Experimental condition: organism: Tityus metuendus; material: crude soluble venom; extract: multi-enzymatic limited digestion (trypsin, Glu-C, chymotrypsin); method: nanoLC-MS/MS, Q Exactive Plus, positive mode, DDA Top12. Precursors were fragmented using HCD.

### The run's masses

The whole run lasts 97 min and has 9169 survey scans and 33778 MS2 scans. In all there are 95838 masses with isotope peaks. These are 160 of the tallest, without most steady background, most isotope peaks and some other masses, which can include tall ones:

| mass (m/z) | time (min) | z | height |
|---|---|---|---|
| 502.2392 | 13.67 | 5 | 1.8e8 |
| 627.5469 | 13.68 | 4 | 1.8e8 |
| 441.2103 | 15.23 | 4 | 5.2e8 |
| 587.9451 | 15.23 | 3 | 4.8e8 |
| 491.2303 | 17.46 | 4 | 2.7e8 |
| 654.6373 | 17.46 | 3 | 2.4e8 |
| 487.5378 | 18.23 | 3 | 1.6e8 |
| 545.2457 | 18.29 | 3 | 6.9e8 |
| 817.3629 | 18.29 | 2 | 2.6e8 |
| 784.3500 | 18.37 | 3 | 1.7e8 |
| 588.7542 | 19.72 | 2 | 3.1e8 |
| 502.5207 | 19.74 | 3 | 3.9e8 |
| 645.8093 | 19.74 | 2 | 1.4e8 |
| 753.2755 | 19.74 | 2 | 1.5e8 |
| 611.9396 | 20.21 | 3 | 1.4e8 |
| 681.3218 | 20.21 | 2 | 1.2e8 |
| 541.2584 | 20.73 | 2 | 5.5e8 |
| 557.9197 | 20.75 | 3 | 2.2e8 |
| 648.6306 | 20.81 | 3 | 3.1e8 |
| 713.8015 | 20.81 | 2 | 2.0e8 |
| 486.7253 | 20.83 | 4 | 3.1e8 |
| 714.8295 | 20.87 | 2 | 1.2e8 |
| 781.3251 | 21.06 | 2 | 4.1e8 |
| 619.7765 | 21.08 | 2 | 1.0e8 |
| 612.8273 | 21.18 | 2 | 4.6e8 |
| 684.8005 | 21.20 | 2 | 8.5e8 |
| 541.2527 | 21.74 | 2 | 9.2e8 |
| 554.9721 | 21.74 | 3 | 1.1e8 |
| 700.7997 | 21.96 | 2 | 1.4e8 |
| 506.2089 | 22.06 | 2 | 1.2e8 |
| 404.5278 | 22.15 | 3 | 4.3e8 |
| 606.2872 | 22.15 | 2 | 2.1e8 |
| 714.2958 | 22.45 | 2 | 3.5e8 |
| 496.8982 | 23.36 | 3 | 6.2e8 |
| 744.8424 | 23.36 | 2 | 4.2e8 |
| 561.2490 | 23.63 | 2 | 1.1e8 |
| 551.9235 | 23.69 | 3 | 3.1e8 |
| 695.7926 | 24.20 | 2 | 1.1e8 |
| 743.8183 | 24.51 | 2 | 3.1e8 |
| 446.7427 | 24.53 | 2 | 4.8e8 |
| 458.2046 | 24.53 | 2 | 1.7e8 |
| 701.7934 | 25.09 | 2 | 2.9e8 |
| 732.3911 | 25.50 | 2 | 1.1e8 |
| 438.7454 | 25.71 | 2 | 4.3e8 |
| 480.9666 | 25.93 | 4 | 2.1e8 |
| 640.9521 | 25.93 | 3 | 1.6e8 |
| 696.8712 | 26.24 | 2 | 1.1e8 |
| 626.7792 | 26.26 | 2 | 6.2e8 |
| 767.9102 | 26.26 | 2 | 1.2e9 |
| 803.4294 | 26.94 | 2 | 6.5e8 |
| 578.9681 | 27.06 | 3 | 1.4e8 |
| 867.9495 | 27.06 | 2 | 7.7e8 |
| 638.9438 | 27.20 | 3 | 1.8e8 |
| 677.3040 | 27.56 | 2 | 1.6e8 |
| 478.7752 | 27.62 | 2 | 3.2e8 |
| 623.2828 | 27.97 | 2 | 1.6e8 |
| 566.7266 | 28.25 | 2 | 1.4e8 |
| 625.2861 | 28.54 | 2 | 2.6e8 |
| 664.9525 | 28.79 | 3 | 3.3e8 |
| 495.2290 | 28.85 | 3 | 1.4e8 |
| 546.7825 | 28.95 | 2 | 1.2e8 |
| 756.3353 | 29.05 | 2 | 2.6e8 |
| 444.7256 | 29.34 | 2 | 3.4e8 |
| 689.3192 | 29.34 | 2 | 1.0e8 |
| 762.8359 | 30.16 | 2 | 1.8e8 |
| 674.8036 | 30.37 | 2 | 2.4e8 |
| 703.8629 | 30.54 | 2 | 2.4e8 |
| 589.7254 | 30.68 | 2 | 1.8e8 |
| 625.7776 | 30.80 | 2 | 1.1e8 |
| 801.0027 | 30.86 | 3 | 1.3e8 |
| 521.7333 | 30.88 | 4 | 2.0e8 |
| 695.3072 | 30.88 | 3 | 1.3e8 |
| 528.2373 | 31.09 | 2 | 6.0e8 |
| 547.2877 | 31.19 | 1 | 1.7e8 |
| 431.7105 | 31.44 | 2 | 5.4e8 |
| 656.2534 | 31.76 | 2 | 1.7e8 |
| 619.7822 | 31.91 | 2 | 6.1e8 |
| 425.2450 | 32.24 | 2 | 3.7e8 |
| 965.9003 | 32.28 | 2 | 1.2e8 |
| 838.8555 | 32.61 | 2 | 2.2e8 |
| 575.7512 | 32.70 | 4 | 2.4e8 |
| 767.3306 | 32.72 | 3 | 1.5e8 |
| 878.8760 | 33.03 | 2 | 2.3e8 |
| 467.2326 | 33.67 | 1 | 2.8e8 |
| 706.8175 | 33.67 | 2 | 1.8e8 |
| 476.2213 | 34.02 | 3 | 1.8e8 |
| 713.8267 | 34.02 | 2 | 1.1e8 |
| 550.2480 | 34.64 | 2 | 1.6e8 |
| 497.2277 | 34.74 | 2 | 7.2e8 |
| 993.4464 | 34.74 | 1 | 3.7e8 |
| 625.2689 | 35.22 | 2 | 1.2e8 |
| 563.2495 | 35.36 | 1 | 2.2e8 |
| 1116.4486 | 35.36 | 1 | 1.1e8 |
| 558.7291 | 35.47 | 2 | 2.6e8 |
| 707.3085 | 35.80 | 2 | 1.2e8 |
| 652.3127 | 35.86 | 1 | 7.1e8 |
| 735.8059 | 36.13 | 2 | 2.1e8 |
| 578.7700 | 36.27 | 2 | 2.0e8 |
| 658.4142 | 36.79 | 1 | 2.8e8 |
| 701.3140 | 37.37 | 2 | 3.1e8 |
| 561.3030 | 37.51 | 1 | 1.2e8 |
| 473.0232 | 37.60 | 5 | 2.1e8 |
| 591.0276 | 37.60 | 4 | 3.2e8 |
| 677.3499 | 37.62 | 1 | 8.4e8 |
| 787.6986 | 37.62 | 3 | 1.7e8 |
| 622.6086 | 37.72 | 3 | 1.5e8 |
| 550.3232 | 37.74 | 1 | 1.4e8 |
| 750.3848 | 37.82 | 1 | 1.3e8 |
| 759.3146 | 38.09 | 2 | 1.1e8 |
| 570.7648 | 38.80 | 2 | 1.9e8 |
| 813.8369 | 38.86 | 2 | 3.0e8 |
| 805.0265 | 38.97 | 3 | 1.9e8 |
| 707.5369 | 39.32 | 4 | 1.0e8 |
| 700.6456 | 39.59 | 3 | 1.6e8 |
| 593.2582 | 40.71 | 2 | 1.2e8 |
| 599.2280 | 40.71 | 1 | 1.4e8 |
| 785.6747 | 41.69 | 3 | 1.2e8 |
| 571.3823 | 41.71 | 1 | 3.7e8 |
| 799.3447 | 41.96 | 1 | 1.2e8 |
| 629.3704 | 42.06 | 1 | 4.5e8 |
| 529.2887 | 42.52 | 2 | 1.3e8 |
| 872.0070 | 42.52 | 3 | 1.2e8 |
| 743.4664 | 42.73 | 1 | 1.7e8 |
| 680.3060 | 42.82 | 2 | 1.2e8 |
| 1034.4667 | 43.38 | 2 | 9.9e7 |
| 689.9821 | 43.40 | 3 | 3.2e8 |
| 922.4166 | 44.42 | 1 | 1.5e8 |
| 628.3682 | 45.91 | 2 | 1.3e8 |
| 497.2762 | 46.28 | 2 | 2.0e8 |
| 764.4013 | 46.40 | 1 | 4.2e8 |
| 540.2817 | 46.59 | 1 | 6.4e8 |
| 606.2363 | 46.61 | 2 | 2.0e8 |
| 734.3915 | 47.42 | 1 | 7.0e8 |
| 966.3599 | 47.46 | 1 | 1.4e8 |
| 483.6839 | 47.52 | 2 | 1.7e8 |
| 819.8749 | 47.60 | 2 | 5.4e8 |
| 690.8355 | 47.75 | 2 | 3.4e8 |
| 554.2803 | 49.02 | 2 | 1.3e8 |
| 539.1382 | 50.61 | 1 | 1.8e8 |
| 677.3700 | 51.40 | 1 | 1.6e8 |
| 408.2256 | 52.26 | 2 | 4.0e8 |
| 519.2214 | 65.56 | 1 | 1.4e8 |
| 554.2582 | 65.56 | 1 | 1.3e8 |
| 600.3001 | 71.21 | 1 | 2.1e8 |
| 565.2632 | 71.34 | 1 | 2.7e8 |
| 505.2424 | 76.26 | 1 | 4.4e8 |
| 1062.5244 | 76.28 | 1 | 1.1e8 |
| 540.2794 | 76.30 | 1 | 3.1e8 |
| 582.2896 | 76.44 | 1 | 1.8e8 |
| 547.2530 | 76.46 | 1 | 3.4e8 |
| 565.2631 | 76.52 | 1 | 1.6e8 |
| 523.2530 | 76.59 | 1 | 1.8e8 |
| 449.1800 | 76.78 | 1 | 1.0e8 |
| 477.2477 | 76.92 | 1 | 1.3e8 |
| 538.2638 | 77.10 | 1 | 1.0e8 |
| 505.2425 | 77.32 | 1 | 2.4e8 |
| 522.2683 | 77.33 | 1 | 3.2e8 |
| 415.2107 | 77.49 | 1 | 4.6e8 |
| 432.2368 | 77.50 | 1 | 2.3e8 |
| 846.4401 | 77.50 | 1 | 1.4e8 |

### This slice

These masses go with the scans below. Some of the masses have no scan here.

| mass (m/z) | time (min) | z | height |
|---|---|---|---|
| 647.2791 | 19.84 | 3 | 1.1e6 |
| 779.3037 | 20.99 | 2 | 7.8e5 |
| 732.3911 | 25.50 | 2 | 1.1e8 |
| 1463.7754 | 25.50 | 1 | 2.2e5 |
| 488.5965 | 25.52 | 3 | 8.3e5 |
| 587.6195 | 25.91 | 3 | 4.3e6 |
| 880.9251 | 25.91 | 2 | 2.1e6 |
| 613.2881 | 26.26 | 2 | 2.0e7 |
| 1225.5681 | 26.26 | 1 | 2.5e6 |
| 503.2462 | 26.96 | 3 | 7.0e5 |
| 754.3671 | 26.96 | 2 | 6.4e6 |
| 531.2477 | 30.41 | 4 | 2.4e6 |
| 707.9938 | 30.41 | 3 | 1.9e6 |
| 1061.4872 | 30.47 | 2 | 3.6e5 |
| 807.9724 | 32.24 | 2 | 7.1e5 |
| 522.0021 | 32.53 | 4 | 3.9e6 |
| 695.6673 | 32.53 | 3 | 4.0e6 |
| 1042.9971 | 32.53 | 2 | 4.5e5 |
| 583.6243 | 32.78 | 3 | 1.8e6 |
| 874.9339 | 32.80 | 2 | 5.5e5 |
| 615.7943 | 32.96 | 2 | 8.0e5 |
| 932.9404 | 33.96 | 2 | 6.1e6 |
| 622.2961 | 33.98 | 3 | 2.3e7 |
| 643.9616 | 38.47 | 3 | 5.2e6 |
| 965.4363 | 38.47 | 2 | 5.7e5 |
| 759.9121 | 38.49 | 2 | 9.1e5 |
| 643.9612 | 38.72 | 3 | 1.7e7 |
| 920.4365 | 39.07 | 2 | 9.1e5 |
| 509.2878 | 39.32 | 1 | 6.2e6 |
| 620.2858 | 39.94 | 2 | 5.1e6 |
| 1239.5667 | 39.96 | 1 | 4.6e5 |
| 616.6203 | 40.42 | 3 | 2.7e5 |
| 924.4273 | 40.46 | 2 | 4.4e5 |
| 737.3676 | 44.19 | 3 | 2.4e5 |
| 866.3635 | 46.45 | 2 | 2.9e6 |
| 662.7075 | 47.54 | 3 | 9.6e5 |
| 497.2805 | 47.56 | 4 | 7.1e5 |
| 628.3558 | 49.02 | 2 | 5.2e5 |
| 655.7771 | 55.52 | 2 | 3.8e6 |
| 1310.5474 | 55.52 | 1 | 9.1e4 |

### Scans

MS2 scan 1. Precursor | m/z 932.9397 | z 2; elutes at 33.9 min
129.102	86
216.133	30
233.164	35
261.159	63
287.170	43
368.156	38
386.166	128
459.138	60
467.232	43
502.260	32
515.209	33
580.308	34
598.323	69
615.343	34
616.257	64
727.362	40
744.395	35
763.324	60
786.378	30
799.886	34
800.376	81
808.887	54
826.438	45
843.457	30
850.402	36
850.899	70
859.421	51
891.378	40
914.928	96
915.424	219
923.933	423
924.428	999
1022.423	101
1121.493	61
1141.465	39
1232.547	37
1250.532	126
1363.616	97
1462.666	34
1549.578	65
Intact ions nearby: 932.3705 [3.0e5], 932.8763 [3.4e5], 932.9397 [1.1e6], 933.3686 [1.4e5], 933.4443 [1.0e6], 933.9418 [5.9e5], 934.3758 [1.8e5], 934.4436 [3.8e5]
Putative peptide: QGTSKIEVMQFTEHTE, probability 0.99
Peaks accounted for:
y3 +HTE 386.166
y4 +E 515.209
y5 +T 616.257
y6 +F 763.324
y7 +Q 891.378
y8 +M 1022.423
y9 +V 1121.493
y10 +E 1250.532
y11 +I 1363.616
b5 502.260
b6 +I 615.343
b7 +E 744.395
b8 +V 843.457
b14 2+ 808.887
b15 2+ +T 859.421
y3-H2O 368.156
b6-NH3 598.323
b7-NH3 727.362
b14-H2O 2+ 799.886
b14-NH3 2+ 800.376
b15-H2O 2+ 850.402
b15-NH3 2+ 850.899
p-H2O 2+ 923.933
p-NH3 2+ 924.428
int(SK) 216.133

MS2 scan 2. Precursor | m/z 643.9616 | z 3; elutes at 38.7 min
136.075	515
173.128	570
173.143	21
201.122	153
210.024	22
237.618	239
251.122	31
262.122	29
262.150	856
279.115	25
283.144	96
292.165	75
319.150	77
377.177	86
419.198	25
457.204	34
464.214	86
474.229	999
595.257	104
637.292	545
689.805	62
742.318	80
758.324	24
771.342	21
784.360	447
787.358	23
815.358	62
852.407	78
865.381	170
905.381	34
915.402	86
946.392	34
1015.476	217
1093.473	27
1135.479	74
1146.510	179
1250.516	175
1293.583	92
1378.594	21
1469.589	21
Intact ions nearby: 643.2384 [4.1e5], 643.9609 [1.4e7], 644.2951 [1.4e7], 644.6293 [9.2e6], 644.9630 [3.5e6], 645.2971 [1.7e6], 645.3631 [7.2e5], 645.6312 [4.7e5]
Putative peptide: LSTYKNEYM(+15.99)FYPDSR, probability 0.90
Peaks accounted for:
y2 +SR 262.150
y3 +D 377.177
y4 +P 474.229
y4 2+ 237.618
y5 +Y 637.292
y5 2+ 319.150
y6 +F 784.360
y13 2+ 865.381
b2 +LS 201.122
b9 1146.510
b10 +F 1293.583
y4-NH3 457.204
a2 173.128
int(YK) 292.165
Y immonium 136.075

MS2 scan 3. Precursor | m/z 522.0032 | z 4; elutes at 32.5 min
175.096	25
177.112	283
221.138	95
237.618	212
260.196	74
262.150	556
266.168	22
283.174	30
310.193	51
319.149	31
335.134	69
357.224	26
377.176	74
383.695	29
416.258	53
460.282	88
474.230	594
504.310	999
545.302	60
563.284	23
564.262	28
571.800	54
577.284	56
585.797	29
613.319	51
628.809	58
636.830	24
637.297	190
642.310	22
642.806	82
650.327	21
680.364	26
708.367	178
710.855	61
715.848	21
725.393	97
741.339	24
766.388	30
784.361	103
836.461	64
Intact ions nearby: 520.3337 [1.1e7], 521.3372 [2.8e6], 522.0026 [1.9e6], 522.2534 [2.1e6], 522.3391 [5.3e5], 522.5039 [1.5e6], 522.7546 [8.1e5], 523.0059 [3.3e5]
Putative peptide: RSLSTYKNGYMFYPDSR, probability 0.99
Peaks accounted for:
y2 +SR 262.150
y3 +D 377.176
y4 +P 474.230
y4 2+ 237.618
y5 +Y 637.297
y5 2+ 319.149
y6 +F 784.361
b3 +RSL 357.224
b5 +ST 545.302
b6 +Y 708.367
b7 +K 836.461
b10 2+ +NGY 585.797
b10-NH3 2+ 577.284
b11-H2O 2+ 642.310
b11-NH3 2+ 642.806
b12-H2O 2+ 715.848
int(NGY) 335.134

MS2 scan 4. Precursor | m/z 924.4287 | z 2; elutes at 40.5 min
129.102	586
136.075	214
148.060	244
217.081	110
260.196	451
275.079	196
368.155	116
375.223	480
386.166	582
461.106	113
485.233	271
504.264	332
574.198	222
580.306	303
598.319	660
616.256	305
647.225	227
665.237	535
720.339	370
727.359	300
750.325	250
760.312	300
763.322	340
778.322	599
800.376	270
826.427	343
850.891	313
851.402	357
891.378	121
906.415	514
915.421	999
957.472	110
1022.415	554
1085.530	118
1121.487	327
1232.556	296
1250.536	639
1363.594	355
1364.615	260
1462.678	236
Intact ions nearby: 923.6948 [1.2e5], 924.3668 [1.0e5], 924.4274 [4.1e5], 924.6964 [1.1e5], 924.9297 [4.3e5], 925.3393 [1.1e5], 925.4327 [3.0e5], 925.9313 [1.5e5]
Relative to scan 1, this peptide measures about 17.02 Da lighter. The peaks in common include that scan's y3, y5, y6, y7, y8, y9, y10 and y11. Shifted by that mass, divided by the ion's charge: scan 1's b5 to 485.233, b6 to 598.319, b7 to 727.359, b8 to 826.427, b14 2+ to 800.376.
Putative peptide: (-17.03)-QGTSKIEVMQFTEHTE, probability 0.99
Peaks accounted for:
y1 +E 148.060
y3 +HT 386.166
y5 +TE 616.256
y6 +F 763.322
y7 +Q 891.378
y8 +M 1022.415
y9 +V 1121.487
y10 +E 1250.536
y11 +I 1363.594
b5 485.233
b6 +I 598.319
b7 +E 727.359
b8 +V 826.427
b9 +M 957.472
b10 +Q 1085.530
b13 +FTE 1462.678
b14 2+ +H 800.376
b15 2+ +T 850.891
y3-H2O 368.155
b6-H2O 580.306
p-H2O 2+ 915.421

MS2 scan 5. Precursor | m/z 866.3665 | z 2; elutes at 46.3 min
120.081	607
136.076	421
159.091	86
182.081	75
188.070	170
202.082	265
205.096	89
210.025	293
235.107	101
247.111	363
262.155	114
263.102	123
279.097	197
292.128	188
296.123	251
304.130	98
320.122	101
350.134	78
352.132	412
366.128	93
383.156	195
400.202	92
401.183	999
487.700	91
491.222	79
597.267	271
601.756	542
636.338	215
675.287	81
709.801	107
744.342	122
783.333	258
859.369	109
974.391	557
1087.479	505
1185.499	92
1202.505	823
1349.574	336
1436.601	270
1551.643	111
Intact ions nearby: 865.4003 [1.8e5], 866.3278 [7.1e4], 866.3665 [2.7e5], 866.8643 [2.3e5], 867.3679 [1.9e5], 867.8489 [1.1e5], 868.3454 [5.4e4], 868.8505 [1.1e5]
Putative peptide: NGRGPDFDDIDFSNY, probability 0.99
Peaks accounted for:
y1 +Y 182.081
y2 +N 296.123
y3 +S 383.156
b6 597.267
b7 +F 744.342
b8 +D 859.369
b9 +D 974.391
b9 2+ 487.700
b10 +I 1087.479
b11 +D 1202.505
b11 2+ 601.756
b12 +F 1349.574
b12 2+ 675.287
b13 +S 1436.601
y2-NH3 279.097
y3-NH3 366.128
b13-H2O 2+ 709.801
int(SN) 202.082
int(FS) 235.107
int(DF) 263.102
int(DFS) 350.134
F immonium 120.081
Y immonium 136.076

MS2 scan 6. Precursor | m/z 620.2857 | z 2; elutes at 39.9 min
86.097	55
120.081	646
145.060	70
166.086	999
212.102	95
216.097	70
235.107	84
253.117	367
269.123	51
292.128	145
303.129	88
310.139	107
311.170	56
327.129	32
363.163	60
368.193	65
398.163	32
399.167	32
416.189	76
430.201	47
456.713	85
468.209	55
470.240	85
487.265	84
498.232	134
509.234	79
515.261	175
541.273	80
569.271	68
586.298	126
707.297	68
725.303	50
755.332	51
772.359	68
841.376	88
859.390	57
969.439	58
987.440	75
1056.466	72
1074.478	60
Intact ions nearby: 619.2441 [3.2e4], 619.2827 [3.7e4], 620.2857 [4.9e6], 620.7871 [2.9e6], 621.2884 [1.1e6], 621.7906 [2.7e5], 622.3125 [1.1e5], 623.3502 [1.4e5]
Putative peptide: FGPNVAGESAGSF, probability 0.99
Peaks accounted for:
y1 +F 166.086
y2 +S 253.117
y3 +G 310.139
y5 +SA 468.209
y8 +AGE 725.303
b4 416.189
b5 +V 515.261
b6 +A 586.298
b8 +GE 772.359
b9 +S 859.390
b11 +AG 987.440
b12 +S 1074.478
y2-H2O 235.107
y3-H2O 292.128
y4-H2O 363.163
y8-H2O 707.297
b4-NH3 399.167
b5-NH3 498.232
b6-NH3 569.271
b8-NH3 755.332
b9-H2O 841.376
b11-H2O 969.439
b12-H2O 1056.466
a5 487.265
int(GS) 145.060
int(PN) 212.102
int(SAG) 216.097
int(GPN) 269.123
int(SAGS) 303.129
int(PNV) 311.170
int(GPNV) 368.193
F immonium 120.081

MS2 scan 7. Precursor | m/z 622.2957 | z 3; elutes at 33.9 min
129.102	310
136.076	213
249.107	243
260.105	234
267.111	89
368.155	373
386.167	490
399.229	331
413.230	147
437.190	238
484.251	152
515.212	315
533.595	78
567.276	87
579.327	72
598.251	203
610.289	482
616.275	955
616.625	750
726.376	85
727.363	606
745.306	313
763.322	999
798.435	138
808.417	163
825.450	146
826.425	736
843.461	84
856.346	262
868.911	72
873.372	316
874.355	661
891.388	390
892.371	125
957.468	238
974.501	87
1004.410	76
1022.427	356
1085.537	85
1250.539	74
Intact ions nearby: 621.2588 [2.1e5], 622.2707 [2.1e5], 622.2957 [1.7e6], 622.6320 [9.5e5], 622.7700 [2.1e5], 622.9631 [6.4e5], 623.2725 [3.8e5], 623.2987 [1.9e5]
The same neutral mass as scan 1, in a different charge state and at about the same time. The peaks in common include that scan's b8, y3, y4, y6, y7, y8 and y10.
Putative peptide: QGTSKIEVMQFTEHTE, probability 0.99
Peaks accounted for:
y2 +TE 249.107
y3 +H 386.167
y4 +E 515.212
y6 +FT 763.322
y7 +Q 891.388
y8 +M 1022.427
y10 +EV 1250.539
y15 2+ 868.911
b8 843.461
b9 +M 974.501
y3-H2O 368.155
y5-H2O 598.251
y6-H2O 745.306
y7-H2O 873.372
y7-NH3 874.355
y7-H2O 2+ 437.190
y8-H2O 1004.410
b5-H2O 484.251
b7-H2O 726.376
b7-NH3 727.363
b8-H2O 825.450
b8-NH3 826.425
b8-H2O 2+ 413.230
b9-NH3 957.468
b10-NH3 1085.537
p-NH3 3+ 616.625
int(MQ) 260.105
int(EH) 267.111

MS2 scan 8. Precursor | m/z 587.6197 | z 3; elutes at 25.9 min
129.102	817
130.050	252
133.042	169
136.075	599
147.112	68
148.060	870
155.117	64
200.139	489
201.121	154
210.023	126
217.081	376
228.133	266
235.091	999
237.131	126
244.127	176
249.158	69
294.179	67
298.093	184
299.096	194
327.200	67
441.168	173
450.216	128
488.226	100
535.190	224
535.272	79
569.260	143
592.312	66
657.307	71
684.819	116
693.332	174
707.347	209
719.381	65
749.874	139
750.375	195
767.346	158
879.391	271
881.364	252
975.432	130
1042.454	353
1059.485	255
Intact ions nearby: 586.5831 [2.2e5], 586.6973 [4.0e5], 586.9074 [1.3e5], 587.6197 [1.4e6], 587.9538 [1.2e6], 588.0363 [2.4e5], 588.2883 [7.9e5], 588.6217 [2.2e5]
Putative peptide: NIVHQDGDYKSGVLSE, probability 0.99
Peaks accounted for:
y1 +E 148.060
y2 +S 235.091
b2 +NI 228.133
b3 +V 327.200
b5 +HQ 592.312
b6 +D 707.347
b8 +GD 879.391
b9 +Y 1042.454
y1-H2O 130.050
y2-H2O 217.081
a2 200.139
int(LS) 201.121
int(VH) 237.131
int(SGV) 244.127
Y immonium 136.075

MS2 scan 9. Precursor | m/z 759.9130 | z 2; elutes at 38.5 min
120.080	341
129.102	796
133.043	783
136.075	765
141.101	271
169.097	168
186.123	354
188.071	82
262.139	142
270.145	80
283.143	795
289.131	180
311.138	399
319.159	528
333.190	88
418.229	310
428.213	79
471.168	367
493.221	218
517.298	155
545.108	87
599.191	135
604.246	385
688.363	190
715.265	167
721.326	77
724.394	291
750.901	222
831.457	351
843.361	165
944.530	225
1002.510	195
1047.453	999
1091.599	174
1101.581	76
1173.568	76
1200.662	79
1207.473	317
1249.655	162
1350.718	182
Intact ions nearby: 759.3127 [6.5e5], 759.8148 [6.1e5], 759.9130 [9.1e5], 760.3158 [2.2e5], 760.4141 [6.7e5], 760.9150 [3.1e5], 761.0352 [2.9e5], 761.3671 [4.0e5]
Putative peptide: APTGTFIASGVVVGKD, probability 0.99
Peaks accounted for:
y2 +KD 262.139
y3 +G 319.159
y4 +V 418.229
y5 +V 517.298
y9 831.457
y10 +I 944.530
y11 +F 1091.599
y13 +GT 1249.655
y14 +T 1350.718
y15 2+ +P 724.394
b2 +AP 169.097
b3 +T 270.145
b5 +GT 428.213
b7 +FI 688.363
b11 1002.510
b12 +V 1101.581
b13 +V 1200.662
a2 141.101
p-H2O 2+ 750.901
F immonium 120.080

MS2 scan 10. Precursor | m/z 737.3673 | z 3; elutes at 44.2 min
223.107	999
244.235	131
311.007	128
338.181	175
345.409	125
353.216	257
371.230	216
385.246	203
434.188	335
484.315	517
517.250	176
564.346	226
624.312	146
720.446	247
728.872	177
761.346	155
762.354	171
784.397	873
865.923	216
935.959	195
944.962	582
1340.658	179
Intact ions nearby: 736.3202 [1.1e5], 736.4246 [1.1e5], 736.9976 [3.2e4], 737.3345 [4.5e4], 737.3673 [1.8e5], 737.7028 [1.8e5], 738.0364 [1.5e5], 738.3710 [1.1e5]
Putative peptide: ISHLLGVPHDGESPQYTGVFG, probability 0.90
Peaks accounted for:
y2 +FG 223.107
b3 +ISH 338.181
b5 +LL 564.346
b7 +GV 720.446
b15 2+ 784.397
b16 2+ +Y 865.923
b18 2+ +TG 944.962
b18-H2O 2+ 935.959

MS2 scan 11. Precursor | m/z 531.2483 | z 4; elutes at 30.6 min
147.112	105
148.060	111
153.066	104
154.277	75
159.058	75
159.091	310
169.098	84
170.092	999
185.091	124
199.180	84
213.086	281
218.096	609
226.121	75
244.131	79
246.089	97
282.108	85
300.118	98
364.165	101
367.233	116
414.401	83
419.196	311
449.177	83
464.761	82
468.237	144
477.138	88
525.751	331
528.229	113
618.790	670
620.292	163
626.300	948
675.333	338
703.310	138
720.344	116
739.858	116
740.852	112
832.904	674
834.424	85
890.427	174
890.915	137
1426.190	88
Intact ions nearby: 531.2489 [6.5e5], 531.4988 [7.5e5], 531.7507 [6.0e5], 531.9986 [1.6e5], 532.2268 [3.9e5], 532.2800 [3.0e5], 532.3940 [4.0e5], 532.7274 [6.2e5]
Putative peptide: NMPDSVEIWDSKNNKCGKG, probability 0.99
Peaks accounted for:
y4 364.165
y7 +NNK 720.344
y9 2+ +SK 468.237
y10 2+ +D 525.751
y11 2+ +W 618.790
y12 2+ +I 675.333
y13 2+ +E 739.858
y15 2+ +SV 832.904
y16 2+ +D 890.427
y17 3+ +P 626.300
b2 +NM 246.089
y3-NH3 244.131
y7-NH3 703.310
a2 218.096
int(PD-CO) 185.091
int(PD) 213.086
int(PDS-H2O) 282.108
int(PDS) 300.118
int(PDSVE) 528.229
W immonium 159.091

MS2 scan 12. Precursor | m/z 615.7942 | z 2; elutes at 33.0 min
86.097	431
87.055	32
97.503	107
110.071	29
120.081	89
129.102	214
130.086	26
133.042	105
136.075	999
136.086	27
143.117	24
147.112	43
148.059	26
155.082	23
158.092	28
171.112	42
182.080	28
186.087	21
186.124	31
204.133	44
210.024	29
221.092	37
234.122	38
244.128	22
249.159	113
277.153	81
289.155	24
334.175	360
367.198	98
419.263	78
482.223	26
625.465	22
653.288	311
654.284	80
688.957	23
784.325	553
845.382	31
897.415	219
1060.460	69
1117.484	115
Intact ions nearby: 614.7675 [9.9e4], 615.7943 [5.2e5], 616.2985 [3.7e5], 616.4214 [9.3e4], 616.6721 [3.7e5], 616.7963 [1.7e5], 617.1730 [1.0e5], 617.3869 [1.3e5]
Putative peptide: LGYIMGNDYGK, probability 0.99
Peaks accounted for:
y1 +K 147.112
y2 +G 204.133
y3 +Y 367.198
y4 +D 482.223
y6 +GN 653.288
y7 +M 784.325
y8 +I 897.415
y9 +Y 1060.460
y10 +G 1117.484
b2 +LG 171.112
b3 +Y 334.175
y1-H2O 129.102
y1-NH3 130.086
y2-H2O 186.124
a2 143.117
int(GY) 221.092
int(YI-CO) 249.159
int(YI) 277.153
L/I immonium 86.097
N immonium 87.055
Y immonium 136.075

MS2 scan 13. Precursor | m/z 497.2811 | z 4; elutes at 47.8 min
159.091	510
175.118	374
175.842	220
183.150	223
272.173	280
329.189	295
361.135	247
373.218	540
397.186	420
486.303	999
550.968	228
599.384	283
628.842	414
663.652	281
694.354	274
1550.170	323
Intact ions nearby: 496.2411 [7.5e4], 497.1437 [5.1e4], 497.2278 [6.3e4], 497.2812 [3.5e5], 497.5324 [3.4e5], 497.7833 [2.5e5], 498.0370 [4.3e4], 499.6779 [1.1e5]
Putative peptide: STELEKRADIIMLITPR, probability 0.90
Peaks accounted for:
y1 +R 175.118
y2 +P 272.173
y3 +T 373.218
y4 +I 486.303
y5 +L 599.384
b11 2+ 628.842
b12 2+ +M 694.354

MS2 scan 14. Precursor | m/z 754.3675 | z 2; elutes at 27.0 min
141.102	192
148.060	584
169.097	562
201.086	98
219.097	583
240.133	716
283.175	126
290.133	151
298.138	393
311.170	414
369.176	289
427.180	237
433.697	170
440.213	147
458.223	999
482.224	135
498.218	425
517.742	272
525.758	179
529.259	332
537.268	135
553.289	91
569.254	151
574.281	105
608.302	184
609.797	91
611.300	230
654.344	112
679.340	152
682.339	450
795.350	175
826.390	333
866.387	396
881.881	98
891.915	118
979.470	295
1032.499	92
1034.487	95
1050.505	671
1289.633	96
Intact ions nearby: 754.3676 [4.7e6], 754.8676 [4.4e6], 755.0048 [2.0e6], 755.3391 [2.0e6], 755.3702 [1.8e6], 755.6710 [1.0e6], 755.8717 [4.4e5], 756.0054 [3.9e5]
Putative peptide: LAPAEEAPAEAPAAAE, probability 0.90
Peaks accounted for:
y1 +E 148.060
y2 +A 219.097
y3 +A 290.133
y5 +PA 458.223
y6 +A 529.259
y9 +PAE 826.390
b6 611.300
b7 +A 682.339
b10 +PAE 979.470
b11 +A 1050.505
b14 +PAA 1289.633
y2-H2O 201.086
y5-H2O 440.213
b11-H2O 1032.499
a7 654.344
int(AP-CO) 141.102
int(AP) 169.097
int(APA) 240.133
int(PAE) 298.138
int(APAA) 311.170
int(APAE) 369.176
int(PAEE) 427.180
int(PAEEA) 498.218
int(PAEAPA) 537.268

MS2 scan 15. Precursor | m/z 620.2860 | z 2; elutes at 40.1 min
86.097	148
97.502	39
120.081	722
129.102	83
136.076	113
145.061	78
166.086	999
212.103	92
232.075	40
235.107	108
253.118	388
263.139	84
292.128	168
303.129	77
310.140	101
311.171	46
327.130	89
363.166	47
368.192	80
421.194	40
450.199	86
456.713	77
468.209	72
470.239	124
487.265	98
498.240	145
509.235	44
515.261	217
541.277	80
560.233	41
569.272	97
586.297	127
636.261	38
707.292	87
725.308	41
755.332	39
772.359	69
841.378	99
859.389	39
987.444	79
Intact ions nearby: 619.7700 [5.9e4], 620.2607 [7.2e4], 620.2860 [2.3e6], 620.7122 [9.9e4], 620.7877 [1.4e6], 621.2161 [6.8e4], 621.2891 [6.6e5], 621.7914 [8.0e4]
Same precursor as scan 6 and at about the same time. The peaks in common include that scan's b8, b9, b11, y1, y2, y3, y5 and y8.
Putative peptide: FGPNVAGESAGSF, probability 0.99
Peaks accounted for:
y1 +F 166.086
y2 +S 253.118
y3 +G 310.140
y5 +SA 468.209
y8 +AGE 725.308
b5 515.261
b6 +A 586.297
b8 +GE 772.359
b9 +S 859.389
b11 +AG 987.444
y2-H2O 235.107
y3-H2O 292.128
y4-H2O 363.166
y5-H2O 450.199
y7-H2O 636.261
y8-H2O 707.292
b6-NH3 569.272
b8-NH3 755.332
b9-H2O 841.378
a5 487.265
int(GS) 145.061
int(PN) 212.103
int(SAGS) 303.129
int(PNV) 311.171
int(GPNV) 368.192
F immonium 120.081

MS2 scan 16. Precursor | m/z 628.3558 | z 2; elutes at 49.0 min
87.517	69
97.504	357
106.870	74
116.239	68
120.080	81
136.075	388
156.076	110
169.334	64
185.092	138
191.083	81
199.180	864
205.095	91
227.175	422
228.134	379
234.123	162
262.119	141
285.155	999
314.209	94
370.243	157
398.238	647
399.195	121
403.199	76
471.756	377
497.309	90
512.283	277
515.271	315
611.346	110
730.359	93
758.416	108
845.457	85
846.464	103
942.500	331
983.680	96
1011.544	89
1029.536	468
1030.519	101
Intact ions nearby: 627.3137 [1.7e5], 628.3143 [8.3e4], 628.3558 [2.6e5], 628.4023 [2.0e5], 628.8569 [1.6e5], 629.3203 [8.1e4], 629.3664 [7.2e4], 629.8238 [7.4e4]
Putative peptide: LISPSFVLTAAH, probability 0.99
Peaks accounted for:
y1 +H 156.076
y4 +TAA 399.195
y5 +L 512.283
y6 +V 611.346
y7 +F 758.416
y8 +S 845.457
y9 +P 942.500
y9 2+ 471.756
y10 +S 1029.536
y10 2+ 515.271
b2 +LI 227.175
b3 +S 314.209
a2 199.180
int(SP) 185.092
F immonium 120.080

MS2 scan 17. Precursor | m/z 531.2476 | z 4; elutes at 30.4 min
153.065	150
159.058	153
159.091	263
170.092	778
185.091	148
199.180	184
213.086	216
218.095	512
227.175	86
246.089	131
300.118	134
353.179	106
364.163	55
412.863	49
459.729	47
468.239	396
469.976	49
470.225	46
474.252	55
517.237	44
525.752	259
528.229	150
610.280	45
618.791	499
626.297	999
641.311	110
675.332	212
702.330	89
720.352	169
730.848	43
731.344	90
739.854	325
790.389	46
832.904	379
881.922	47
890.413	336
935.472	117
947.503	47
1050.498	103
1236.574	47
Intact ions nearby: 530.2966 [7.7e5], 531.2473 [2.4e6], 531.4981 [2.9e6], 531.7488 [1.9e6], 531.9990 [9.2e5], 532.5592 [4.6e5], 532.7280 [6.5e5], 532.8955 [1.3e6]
Same precursor as scan 11 and at about the same time. Recurring here: that scan's y9 2+, y10 2+, y11 2+, y12 2+, y13 2+, y15 2+, y16 2+ and y17 3+.
Putative peptide: NMPDSVEIWDSKNNKCGKG, probability 0.99
Peaks accounted for:
y4 364.163
y9 935.472
y9 2+ 468.239
y10 +D 1050.498
y10 2+ 525.752
y11 +W 1236.574
y11 2+ 618.791
y11 3+ 412.863
y12 2+ +I 675.332
y13 2+ +E 739.854
y15 2+ +SV 832.904
y16 2+ +D 890.413
y17 3+ +P 626.297
y17 4+ 469.976
b2 +NM 246.089
y9-NH3 2+ 459.729
y10-NH3 2+ 517.237
y11-NH3 2+ 610.280
y13-H2O 2+ 730.848
y13-NH3 2+ 731.344
a2 218.095
int(PD-CO) 185.091
int(PD) 213.086
int(PDS) 300.118
int(PDSVE) 528.229
int(PDSVEI) 641.311
W immonium 159.091
y17 4+ M+1 470.225

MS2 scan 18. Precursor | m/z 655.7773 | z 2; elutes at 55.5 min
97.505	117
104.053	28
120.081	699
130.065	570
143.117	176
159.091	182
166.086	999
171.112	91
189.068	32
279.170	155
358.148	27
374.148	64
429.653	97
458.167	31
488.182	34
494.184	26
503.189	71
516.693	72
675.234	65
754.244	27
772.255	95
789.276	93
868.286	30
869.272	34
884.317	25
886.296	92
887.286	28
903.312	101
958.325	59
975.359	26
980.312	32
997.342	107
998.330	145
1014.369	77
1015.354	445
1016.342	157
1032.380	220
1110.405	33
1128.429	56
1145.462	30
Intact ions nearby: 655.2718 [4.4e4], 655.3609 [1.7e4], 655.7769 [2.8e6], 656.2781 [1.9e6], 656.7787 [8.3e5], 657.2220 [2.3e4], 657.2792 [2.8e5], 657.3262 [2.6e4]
Putative peptide: MGDNEGANWGIF, probability 0.99
Peaks accounted for:
y1 +F 166.086
y2 +I 279.170
b2 +MG 189.068
b7 675.234
b8 +N 789.276
b9 +W 975.359
b10 +G 1032.380
b11 +I 1145.462
b8-NH3 772.255
b9-NH3 958.325
b10-H2O 1014.369
b10-NH3 1015.354
b11-NH3 1128.429
int(GI-CO) 143.117
int(GI) 171.112
int(NWG) 358.148
M immonium 104.053
F immonium 120.081
W immonium 159.091

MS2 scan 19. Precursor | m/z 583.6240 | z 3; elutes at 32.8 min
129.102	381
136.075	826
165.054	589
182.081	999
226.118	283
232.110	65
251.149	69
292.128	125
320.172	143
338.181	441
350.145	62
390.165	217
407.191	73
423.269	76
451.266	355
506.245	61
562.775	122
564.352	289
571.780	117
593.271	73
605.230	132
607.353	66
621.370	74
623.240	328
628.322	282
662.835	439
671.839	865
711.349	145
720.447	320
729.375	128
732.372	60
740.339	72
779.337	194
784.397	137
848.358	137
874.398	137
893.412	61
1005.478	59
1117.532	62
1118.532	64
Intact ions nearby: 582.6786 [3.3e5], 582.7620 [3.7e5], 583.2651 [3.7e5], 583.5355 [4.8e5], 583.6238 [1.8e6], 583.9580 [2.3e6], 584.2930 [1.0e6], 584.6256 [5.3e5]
Against scan 10, this peptide measures about 461.23 Da lighter. The peaks in common include scan 10's b3, b5, b7 and b15 2+.
Putative peptide: ISHLLGVPHDGESPQY, probability 0.99
Peaks accounted for:
y1 +Y 182.081
y3 +PQ 407.191
y11 2+ 593.271
b3 +ISH 338.181
b4 +L 451.266
b5 +L 564.352
b6 +G 621.370
b7 +V 720.447
b12 2+ 628.322
b13 2+ +S 671.839
b15 2+ +PQ 784.397
y2-H2O 292.128
y3-NH3 390.165
b3-H2O 320.172
b13-H2O 2+ 662.835
b14-H2O 2+ 711.349
a4 423.269
int(PQ) 226.118
int(HL) 251.149
int(PHD) 350.145
int(PHDGES) 623.240
Y immonium 136.075

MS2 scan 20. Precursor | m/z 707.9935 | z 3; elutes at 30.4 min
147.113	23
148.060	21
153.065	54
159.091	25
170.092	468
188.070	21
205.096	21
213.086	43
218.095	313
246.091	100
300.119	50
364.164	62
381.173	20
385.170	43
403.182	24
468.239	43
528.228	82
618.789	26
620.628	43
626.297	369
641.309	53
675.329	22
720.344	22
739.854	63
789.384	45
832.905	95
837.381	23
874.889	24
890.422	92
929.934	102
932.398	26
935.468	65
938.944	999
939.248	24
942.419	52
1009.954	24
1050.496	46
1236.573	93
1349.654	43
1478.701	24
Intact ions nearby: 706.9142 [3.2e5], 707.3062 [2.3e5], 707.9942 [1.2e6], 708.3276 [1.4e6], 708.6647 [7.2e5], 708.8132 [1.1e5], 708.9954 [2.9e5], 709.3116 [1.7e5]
Same neutral mass as scan 17, at another charge and at about the same time. Recurring here: that scan's y10, y11, y11 2+, y12 2+, y13 2+, y15 2+, y16 2+ and y17 3+.
Putative peptide: NMPDSVEIWDSKNNKCGKG, probability 0.99
Peaks accounted for:
y4 364.164
y7 +NNK 720.344
y9 +SK 935.468
y9 2+ 468.239
y10 +D 1050.496
y11 +W 1236.573
y11 2+ 618.789
y12 +I 1349.654
y12 2+ 675.329
y13 +E 1478.701
y13 2+ 739.854
y14 2+ +V 789.384
y15 2+ +S 832.905
y16 2+ +D 890.422
y17 2+ +P 938.944
y17 3+ 626.297
b2 +NM 246.091
y17-H2O 2+ 929.934
a2 218.095
int(PD) 213.086
int(PDS) 300.119
int(PDSVE) 528.228
int(PDSVEI) 641.309
W immonium 159.091

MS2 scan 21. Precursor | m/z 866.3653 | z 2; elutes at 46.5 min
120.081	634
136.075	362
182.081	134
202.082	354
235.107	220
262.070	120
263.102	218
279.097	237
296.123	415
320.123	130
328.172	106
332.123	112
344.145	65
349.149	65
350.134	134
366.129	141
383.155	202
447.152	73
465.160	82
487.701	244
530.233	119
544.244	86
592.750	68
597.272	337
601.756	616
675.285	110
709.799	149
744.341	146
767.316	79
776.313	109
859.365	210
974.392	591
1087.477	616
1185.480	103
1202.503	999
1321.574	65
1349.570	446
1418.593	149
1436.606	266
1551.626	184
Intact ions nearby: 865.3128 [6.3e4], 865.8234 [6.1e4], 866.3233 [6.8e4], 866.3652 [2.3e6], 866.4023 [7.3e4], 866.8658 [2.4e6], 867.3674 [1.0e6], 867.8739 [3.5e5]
Same precursor as scan 5 and at about the same time. Shared peaks include that scan's b11, b11 2+, b12, b12 2+, b13, y1, y2 and y3.
Putative peptide: NGRGPDFDDIDFSNY, probability 0.99
Peaks accounted for:
y1 +Y 182.081
y2 +N 296.123
y3 +S 383.155
b3 +NGR 328.172
b6 +GPD 597.272
b7 +F 744.341
b8 +D 859.365
b9 +D 974.392
b9 2+ 487.701
b10 +I 1087.477
b10 2+ 544.244
b11 +D 1202.503
b11 2+ 601.756
b12 +F 1349.570
b12 2+ 675.285
b13 +S 1436.606
y2-NH3 279.097
y3-NH3 366.129
b11-NH3 1185.480
b11-H2O 2+ 592.750
b13-H2O 1418.593
b13-H2O 2+ 709.799
b14-NH3 2+ 767.316
a12 1321.574
int(SN) 202.082
int(FS) 235.107
int(DF) 263.102
int(DFS-H2O) 332.123
int(DDI) 344.145
int(FSN) 349.149
int(DFS) 350.134
F immonium 120.081
Y immonium 136.075

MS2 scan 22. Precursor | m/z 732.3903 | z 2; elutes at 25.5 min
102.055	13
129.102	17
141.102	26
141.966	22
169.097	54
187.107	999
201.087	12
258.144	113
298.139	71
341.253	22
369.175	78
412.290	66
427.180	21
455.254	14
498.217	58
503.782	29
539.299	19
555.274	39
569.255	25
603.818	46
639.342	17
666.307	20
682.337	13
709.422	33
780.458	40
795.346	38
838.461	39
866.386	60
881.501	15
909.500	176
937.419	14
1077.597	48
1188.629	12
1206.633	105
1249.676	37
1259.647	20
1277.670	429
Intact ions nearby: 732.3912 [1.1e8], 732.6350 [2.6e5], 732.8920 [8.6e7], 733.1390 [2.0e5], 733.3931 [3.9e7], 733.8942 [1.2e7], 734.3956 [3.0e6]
Putative peptide: KVLAPAEEAPAEAPA, probability 0.99
Peaks accounted for:
y2 +PA 187.107
y3 +A 258.144
y6 +PAE 555.274
b3 +KVL 341.253
b4 +A 412.290
b7 +PAE 709.422
b8 +E 838.461
b9 +A 909.500
b9 2+ 455.254
b10 2+ +P 503.782
b11 +A 1077.597
b11 2+ 539.299
b12 +E 1206.633
b12 2+ 603.818
b13 +A 1277.670
b13 2+ 639.342
y2-H2O 169.097
y4-H2O 369.175
y9-H2O 866.386
y10-H2O 937.419
b12-H2O 1188.629
a9 881.501
a13 1249.676
int(AE) 201.087
int(PAE) 298.139
int(PAEE) 427.180
int(PAEEA) 498.217
E immonium 102.055

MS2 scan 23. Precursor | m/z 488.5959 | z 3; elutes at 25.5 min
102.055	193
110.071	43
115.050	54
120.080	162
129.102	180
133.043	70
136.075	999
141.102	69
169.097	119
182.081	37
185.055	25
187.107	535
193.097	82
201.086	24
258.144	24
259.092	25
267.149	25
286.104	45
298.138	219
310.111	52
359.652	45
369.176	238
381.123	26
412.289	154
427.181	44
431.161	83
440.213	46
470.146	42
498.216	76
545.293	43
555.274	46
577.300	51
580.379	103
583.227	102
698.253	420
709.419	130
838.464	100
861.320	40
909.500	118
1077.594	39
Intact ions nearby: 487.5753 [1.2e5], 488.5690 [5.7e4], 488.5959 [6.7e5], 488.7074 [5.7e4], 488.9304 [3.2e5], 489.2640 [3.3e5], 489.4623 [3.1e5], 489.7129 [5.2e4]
Same neutral mass as scan 22, at another charge and at about the same time. Shared peaks include scan 22's b4, b7, b8, b9, b11, y2, y3 and y6.
Putative peptide: KVLAPAEEAPAEAPA, probability 0.99
Peaks accounted for:
y2 +PA 187.107
y3 +A 258.144
y6 +PAE 555.274
b4 412.289
b6 +PA 580.379
b7 +E 709.419
b8 +E 838.464
b9 +A 909.500
b11 +PA 1077.594
y2-H2O 169.097
y4-H2O 369.176
y5-H2O 440.213
int(PAE) 298.138
int(PAEE) 427.181
int(PAEEA) 498.216
E immonium 102.055

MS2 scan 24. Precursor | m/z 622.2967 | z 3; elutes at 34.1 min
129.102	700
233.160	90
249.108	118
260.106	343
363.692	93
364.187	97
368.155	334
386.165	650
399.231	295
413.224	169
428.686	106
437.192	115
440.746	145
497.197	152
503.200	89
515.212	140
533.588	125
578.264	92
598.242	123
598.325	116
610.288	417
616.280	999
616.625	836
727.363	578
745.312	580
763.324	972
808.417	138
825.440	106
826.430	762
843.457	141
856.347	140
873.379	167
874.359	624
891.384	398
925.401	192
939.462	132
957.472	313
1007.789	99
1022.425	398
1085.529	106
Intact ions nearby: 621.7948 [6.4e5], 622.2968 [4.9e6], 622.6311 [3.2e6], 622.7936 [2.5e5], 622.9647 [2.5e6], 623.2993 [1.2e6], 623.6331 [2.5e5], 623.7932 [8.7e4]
Same precursor as scan 7 and at about the same time. Recurring here: that scan's b8, y2, y3, y4, y6, y7 and y8.
Putative peptide: QGTSKIEVMQFTEHTE, probability 0.90
Peaks accounted for:
y2 +TE 249.108
y3 +H 386.165
y4 +E 515.212
y6 +FT 763.324
y7 +Q 891.384
y8 +M 1022.425
b8 843.457
y3-H2O 368.155
y4-H2O 497.197
y5-H2O 598.242
y6-H2O 745.312
y7-H2O 873.379
y7-NH3 874.359
y7-H2O 2+ 437.192
y8-NH3 2+ 503.200
b6-NH3 598.325
b7-NH3 727.363
b7-H2O 2+ 363.692
b7-NH3 2+ 364.187
b8-H2O 825.440
b8-NH3 826.430
b8-H2O 2+ 413.224
b9-NH3 957.472
b10-NH3 1085.529
p-NH3 3+ 616.625
int(MQ) 260.106

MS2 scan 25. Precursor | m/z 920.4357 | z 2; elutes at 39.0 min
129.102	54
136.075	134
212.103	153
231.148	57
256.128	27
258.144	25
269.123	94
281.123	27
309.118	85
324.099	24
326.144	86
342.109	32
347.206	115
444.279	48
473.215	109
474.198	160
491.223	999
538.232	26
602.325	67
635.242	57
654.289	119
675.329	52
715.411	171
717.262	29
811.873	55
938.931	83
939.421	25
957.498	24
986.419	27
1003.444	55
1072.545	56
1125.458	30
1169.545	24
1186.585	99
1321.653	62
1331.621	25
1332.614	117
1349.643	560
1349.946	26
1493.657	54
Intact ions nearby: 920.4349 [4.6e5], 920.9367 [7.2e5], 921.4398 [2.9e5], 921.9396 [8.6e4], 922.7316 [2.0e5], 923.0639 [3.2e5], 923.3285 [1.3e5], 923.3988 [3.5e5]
Putative peptide: KAFPSAINQDNYPNGGF, probability 0.90
Peaks accounted for:
y5 491.223
y6 +Y 654.289
y10 1125.458
y14 1493.657
b3 +KAF 347.206
b6 +PSA 602.325
b7 +I 715.411
b9 +NQ 957.498
b10 +D 1072.545
b11 +N 1186.585
b12 +Y 1349.643
b12 2+ 675.329
y5-NH3 474.198
b11-NH3 1169.545
b12-H2O 1331.621
b12-NH3 1332.614
a12 1321.653
int(PN) 212.103
int(PSA) 256.128
int(PNG) 269.123
int(PNGG) 326.144
Y immonium 136.075

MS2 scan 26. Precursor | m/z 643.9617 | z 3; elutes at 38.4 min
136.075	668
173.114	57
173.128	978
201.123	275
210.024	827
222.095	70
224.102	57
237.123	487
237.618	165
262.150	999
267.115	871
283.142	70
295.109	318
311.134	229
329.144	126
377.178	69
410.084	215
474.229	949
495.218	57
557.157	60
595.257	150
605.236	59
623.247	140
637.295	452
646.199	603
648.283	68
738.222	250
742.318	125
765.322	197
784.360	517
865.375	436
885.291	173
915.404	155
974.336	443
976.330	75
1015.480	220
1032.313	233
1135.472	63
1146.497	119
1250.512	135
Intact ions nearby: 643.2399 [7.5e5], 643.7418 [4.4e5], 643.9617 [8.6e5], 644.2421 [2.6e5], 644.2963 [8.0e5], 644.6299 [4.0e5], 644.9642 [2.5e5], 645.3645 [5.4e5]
The same precursor as scan 2 and at about the same time. Recurring here: scan 2's b9, y2, y3, y4, y4 2+, y5, y6 and y13 2+.
Putative peptide: LSTYKNEYM(+15.99)FYPDSR, probability 0.90
Peaks accounted for:
y2 +SR 262.150
y3 +D 377.178
y4 +P 474.229
y4 2+ 237.618
y5 +Y 637.295
y6 +F 784.360
y13 2+ 865.375
b2 +LS 201.123
b9 1146.497
a2 173.128
int(M(+15.99)F-CO) 267.115
int(M(+15.99)F) 295.109
Y immonium 136.075

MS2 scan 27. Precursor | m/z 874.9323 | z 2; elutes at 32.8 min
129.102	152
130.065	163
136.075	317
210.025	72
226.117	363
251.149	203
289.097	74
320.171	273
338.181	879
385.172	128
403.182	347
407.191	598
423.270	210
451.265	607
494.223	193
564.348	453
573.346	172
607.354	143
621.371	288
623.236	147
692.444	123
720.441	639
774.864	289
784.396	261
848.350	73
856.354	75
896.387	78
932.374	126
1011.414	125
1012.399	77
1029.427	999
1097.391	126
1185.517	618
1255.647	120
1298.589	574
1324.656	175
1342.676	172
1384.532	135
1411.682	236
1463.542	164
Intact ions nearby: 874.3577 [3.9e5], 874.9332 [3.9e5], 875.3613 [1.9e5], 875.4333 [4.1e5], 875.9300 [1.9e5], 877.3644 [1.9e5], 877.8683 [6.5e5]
The same neutral mass as scan 19, at another charge and at about the same time. Recurring here: that scan's b3, b4, b5, b6, b7, b15 2+ and y3.
Putative peptide: ISHLLGVPHDGESPQY, probability 0.99
Peaks accounted for:
y3 +PQY 407.191
y4 +S 494.223
y8 932.374
y9 +P 1029.427
y11 +GV 1185.517
y12 +L 1298.589
y13 +L 1411.682
y14 2+ +H 774.864
b3 +ISH 338.181
b4 +L 451.265
b5 +L 564.348
b6 +G 621.371
b7 +V 720.441
b12 1255.647
b13 +S 1342.676
b15 2+ +PQ 784.396
y9-H2O 1011.414
y9-NH3 1012.399
b3-H2O 320.171
b13-H2O 1324.656
a4 423.270
a7 692.444
int(PQ) 226.117
int(HL) 251.149
Y immonium 136.075

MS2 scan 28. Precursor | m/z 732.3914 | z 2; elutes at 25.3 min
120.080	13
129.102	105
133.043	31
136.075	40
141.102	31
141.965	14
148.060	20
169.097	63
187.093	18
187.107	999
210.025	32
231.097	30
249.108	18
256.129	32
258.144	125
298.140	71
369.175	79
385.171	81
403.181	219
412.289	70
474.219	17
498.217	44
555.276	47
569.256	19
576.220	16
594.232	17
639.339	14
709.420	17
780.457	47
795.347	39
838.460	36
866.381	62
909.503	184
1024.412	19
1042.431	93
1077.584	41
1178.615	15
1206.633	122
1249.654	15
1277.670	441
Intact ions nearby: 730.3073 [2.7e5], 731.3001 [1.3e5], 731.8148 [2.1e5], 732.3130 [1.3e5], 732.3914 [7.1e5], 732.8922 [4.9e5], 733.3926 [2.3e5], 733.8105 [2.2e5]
Same precursor as scan 22 and at about the same time. The peaks in common include that scan's b9, b11, b12, b13, b13 2+, y2, y3 and y6.
Putative peptide: KVLAPAEEAPAEAPA, probability 0.99
Peaks accounted for:
y2 +PA 187.107
y3 +A 258.144
y6 +PAE 555.276
b4 412.289
b7 +PAE 709.420
b8 +E 838.460
b9 +A 909.503
b11 +PA 1077.584
b12 +E 1206.633
b13 +A 1277.670
b13 2+ 639.339
y2-H2O 169.097
y4-H2O 369.175
y9-H2O 866.381
int(PAE) 298.140
int(PAEEA) 498.217

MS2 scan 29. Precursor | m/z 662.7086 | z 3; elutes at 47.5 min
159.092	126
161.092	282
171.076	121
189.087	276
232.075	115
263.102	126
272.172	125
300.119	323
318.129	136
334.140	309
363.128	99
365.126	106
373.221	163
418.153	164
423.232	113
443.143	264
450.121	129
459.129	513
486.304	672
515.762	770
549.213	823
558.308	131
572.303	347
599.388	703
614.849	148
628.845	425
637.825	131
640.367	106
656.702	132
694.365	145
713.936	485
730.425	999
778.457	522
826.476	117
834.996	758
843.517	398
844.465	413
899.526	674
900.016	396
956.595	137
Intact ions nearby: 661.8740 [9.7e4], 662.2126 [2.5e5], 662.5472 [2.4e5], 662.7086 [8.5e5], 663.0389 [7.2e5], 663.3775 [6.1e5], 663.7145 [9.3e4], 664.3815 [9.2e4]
Same neutral mass as scan 13, at another charge and at about the same time. The peaks in common include scan 13's b11 2+, b12 2+, y2, y3, y4 and y5.
Putative peptide: STELEKRADIIMLITPR, probability 0.99
Peaks accounted for:
y2 +PR 272.172
y3 +T 373.221
y4 +I 486.304
y5 +L 599.388
y6 +M 730.425
y7 +I 843.517
y8 +I 956.595
y12 2+ 713.936
y13 2+ +E 778.457
y14 2+ +L 834.996
y15 2+ +E 899.526
b2 +ST 189.087
b3 +E 318.129
b9 2+ 515.762
b10 2+ +I 572.303
b11 2+ +I 628.845
b12 2+ +M 694.365
y7-NH3 826.476
b2-H2O 171.076
b3-H2O 300.119
a2 161.092
p-H2O 3+ 656.702

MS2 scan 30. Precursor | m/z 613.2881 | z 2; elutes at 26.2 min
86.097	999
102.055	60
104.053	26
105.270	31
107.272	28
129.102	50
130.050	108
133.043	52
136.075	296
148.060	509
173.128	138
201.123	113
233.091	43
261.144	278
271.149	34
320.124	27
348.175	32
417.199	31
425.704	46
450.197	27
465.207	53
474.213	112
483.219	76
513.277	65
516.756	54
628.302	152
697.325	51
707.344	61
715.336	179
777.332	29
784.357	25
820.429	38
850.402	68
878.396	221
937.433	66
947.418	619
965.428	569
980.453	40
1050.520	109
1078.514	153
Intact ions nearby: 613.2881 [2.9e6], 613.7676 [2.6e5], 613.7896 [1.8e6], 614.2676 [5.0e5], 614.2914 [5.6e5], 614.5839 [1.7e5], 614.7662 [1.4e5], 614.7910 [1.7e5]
Putative peptide: NRIEDSYSIE, probability 0.98
Peaks accounted for:
y1 +E 148.060
y2 +I 261.144
y3 +S 348.175
b2 +NR 271.149
b4 +IE 513.277
b5 +D 628.302
b6 +S 715.336
b7 +Y 878.396
b8 +S 965.428
b8 2+ 483.219
b9 +I 1078.514
y1-H2O 130.050
b6-H2O 697.325
b8-H2O 947.418
b8-H2O 2+ 474.213
a7 850.402
a8 937.433
a9 1050.520
int(SI-CO) 173.128
int(SI) 201.123
L/I immonium 86.097
E immonium 102.055
Y immonium 136.075

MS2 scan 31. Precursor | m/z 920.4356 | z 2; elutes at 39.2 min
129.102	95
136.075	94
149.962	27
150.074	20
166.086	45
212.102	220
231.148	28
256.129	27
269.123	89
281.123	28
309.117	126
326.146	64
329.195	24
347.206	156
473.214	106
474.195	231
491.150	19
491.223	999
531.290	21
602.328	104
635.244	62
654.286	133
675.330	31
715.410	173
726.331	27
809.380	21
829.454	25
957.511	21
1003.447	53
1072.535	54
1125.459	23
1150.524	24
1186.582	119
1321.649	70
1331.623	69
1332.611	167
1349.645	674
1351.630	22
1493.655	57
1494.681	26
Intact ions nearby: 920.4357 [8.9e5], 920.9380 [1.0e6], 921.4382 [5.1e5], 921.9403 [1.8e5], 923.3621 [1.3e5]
The same precursor as scan 25 and at about the same time. Shared peaks include that scan's b10, b11, b12, b12 2+, y5, y6, y10 and y14.
Putative peptide: KAFPSAINQDNYPNGGF, probability 0.99
Peaks accounted for:
y1 +F 166.086
y5 491.223
y6 +Y 654.286
y10 1125.459
y14 1493.655
b3 +KAF 347.206
b5 +PS 531.290
b6 +A 602.328
b7 +I 715.410
b8 +N 829.454
b9 +Q 957.511
b10 +D 1072.535
b11 +N 1186.582
b12 +Y 1349.645
b12 2+ 675.330
b15 2+ +PNG 809.380
y5-NH3 474.195
b3-H2O 329.195
b12-H2O 1331.623
b12-NH3 1332.611
a12 1321.649
int(PN) 212.102
int(PSA) 256.129
int(PNG) 269.123
int(PNGG) 326.146
Y immonium 136.075

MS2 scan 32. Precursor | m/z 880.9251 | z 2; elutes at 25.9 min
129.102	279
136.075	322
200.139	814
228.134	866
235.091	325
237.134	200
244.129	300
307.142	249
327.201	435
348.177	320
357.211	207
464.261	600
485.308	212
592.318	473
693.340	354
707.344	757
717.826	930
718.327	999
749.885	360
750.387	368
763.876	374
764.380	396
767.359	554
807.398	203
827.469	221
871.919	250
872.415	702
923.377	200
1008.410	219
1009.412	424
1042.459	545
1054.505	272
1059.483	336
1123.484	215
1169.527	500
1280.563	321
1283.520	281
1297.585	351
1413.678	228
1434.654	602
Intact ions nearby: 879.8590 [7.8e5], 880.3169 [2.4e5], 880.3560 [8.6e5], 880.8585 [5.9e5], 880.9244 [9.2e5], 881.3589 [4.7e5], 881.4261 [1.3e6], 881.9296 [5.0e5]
The same neutral mass as scan 8, in a different charge state and at about the same time. Recurring here: that scan's b2, b3, b5, b6, b9 and y2.
Putative peptide: NIVHQDGDYKSGVLSE, probability 0.99
Peaks accounted for:
y2 +SE 235.091
y3 +L 348.177
y10 1054.505
y11 +D 1169.527
y12 +Q 1297.585
y13 +H 1434.654
y13 2+ 717.826
y14 2+ +V 767.359
b2 +NI 228.134
b3 +V 327.201
b4 +H 464.261
b5 +Q 592.318
b6 +D 707.344
b9 +GDY 1042.459
b13 1413.678
b14 2+ +L 763.876
b15 2+ +S 807.398
y12-NH3 1280.563
a2 200.139
p-H2O 2+ 871.919
p-NH3 2+ 872.415
int(VH) 237.134
int(SGV) 244.129
int(SGVL) 357.211
Y immonium 136.075
y13 2+ M+1 718.327
b14 2+ M+1 764.380

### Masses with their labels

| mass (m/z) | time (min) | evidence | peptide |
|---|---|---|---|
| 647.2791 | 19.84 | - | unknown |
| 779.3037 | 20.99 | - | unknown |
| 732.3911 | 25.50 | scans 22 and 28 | KVLAPAEEAPAEAPA |
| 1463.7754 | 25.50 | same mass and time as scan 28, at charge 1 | KVLAPAEEAPAEAPA |
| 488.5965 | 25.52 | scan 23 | KVLAPAEEAPAEAPA |
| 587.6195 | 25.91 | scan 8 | NIVHQDGDYKSGVLSE |
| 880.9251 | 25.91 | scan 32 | NIVHQDGDYKSGVLSE |
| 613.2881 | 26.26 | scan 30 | NRIEDSYSIE |
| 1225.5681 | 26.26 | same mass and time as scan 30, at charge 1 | NRIEDSYSIE |
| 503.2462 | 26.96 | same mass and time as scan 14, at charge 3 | LAPAEEAPAEAPAAAE |
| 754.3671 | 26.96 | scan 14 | LAPAEEAPAEAPAAAE |
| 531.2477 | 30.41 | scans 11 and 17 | NMPDSVEIWDSKNNKCGKG |
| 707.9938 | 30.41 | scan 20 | NMPDSVEIWDSKNNKCGKG |
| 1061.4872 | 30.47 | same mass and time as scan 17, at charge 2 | NMPDSVEIWDSKNNKCGKG |
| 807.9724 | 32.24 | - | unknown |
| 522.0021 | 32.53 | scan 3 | RSLSTYKNGYMFYPDSR |
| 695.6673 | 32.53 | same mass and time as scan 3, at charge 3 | RSLSTYKNGYMFYPDSR |
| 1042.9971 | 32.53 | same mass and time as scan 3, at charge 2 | RSLSTYKNGYMFYPDSR |
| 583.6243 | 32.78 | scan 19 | ISHLLGVPHDGESPQY |
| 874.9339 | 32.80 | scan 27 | ISHLLGVPHDGESPQY |
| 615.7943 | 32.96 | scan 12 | LGYIMGNDYGK |
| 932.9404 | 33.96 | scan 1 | QGTSKIEVMQFTEHTE |
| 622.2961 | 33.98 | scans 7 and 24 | QGTSKIEVMQFTEHTE |
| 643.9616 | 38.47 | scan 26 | LSTYKNEYM(+15.99)FYPDSR |
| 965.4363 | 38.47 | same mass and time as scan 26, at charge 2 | LSTYKNEYM(+15.99)FYPDSR |
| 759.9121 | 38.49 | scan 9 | APTGTFIASGVVVGKD |
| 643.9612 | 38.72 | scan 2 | LSTYKNEYM(+15.99)FYPDSR |
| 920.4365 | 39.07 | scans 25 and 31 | KAFPSAINQDNYPNGGF |
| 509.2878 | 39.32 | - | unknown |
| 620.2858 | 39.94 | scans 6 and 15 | FGPNVAGESAGSF |
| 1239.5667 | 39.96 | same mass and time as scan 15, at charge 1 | FGPNVAGESAGSF |
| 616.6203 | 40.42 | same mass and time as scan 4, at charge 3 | (-17.03)-QGTSKIEVMQFTEHTE |
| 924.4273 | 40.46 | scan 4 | (-17.03)-QGTSKIEVMQFTEHTE |
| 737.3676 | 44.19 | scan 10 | ISHLLGVPHDGESPQYTGVFG |
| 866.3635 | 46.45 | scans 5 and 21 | NGRGPDFDDIDFSNY |
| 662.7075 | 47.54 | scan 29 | STELEKRADIIMLITPR |
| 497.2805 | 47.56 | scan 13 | STELEKRADIIMLITPR |
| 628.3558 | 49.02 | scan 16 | LISPSFVLTAAH |
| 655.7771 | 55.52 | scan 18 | MGDNEGANWGIF |
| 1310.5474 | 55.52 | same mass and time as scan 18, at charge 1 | MGDNEGANWGIF |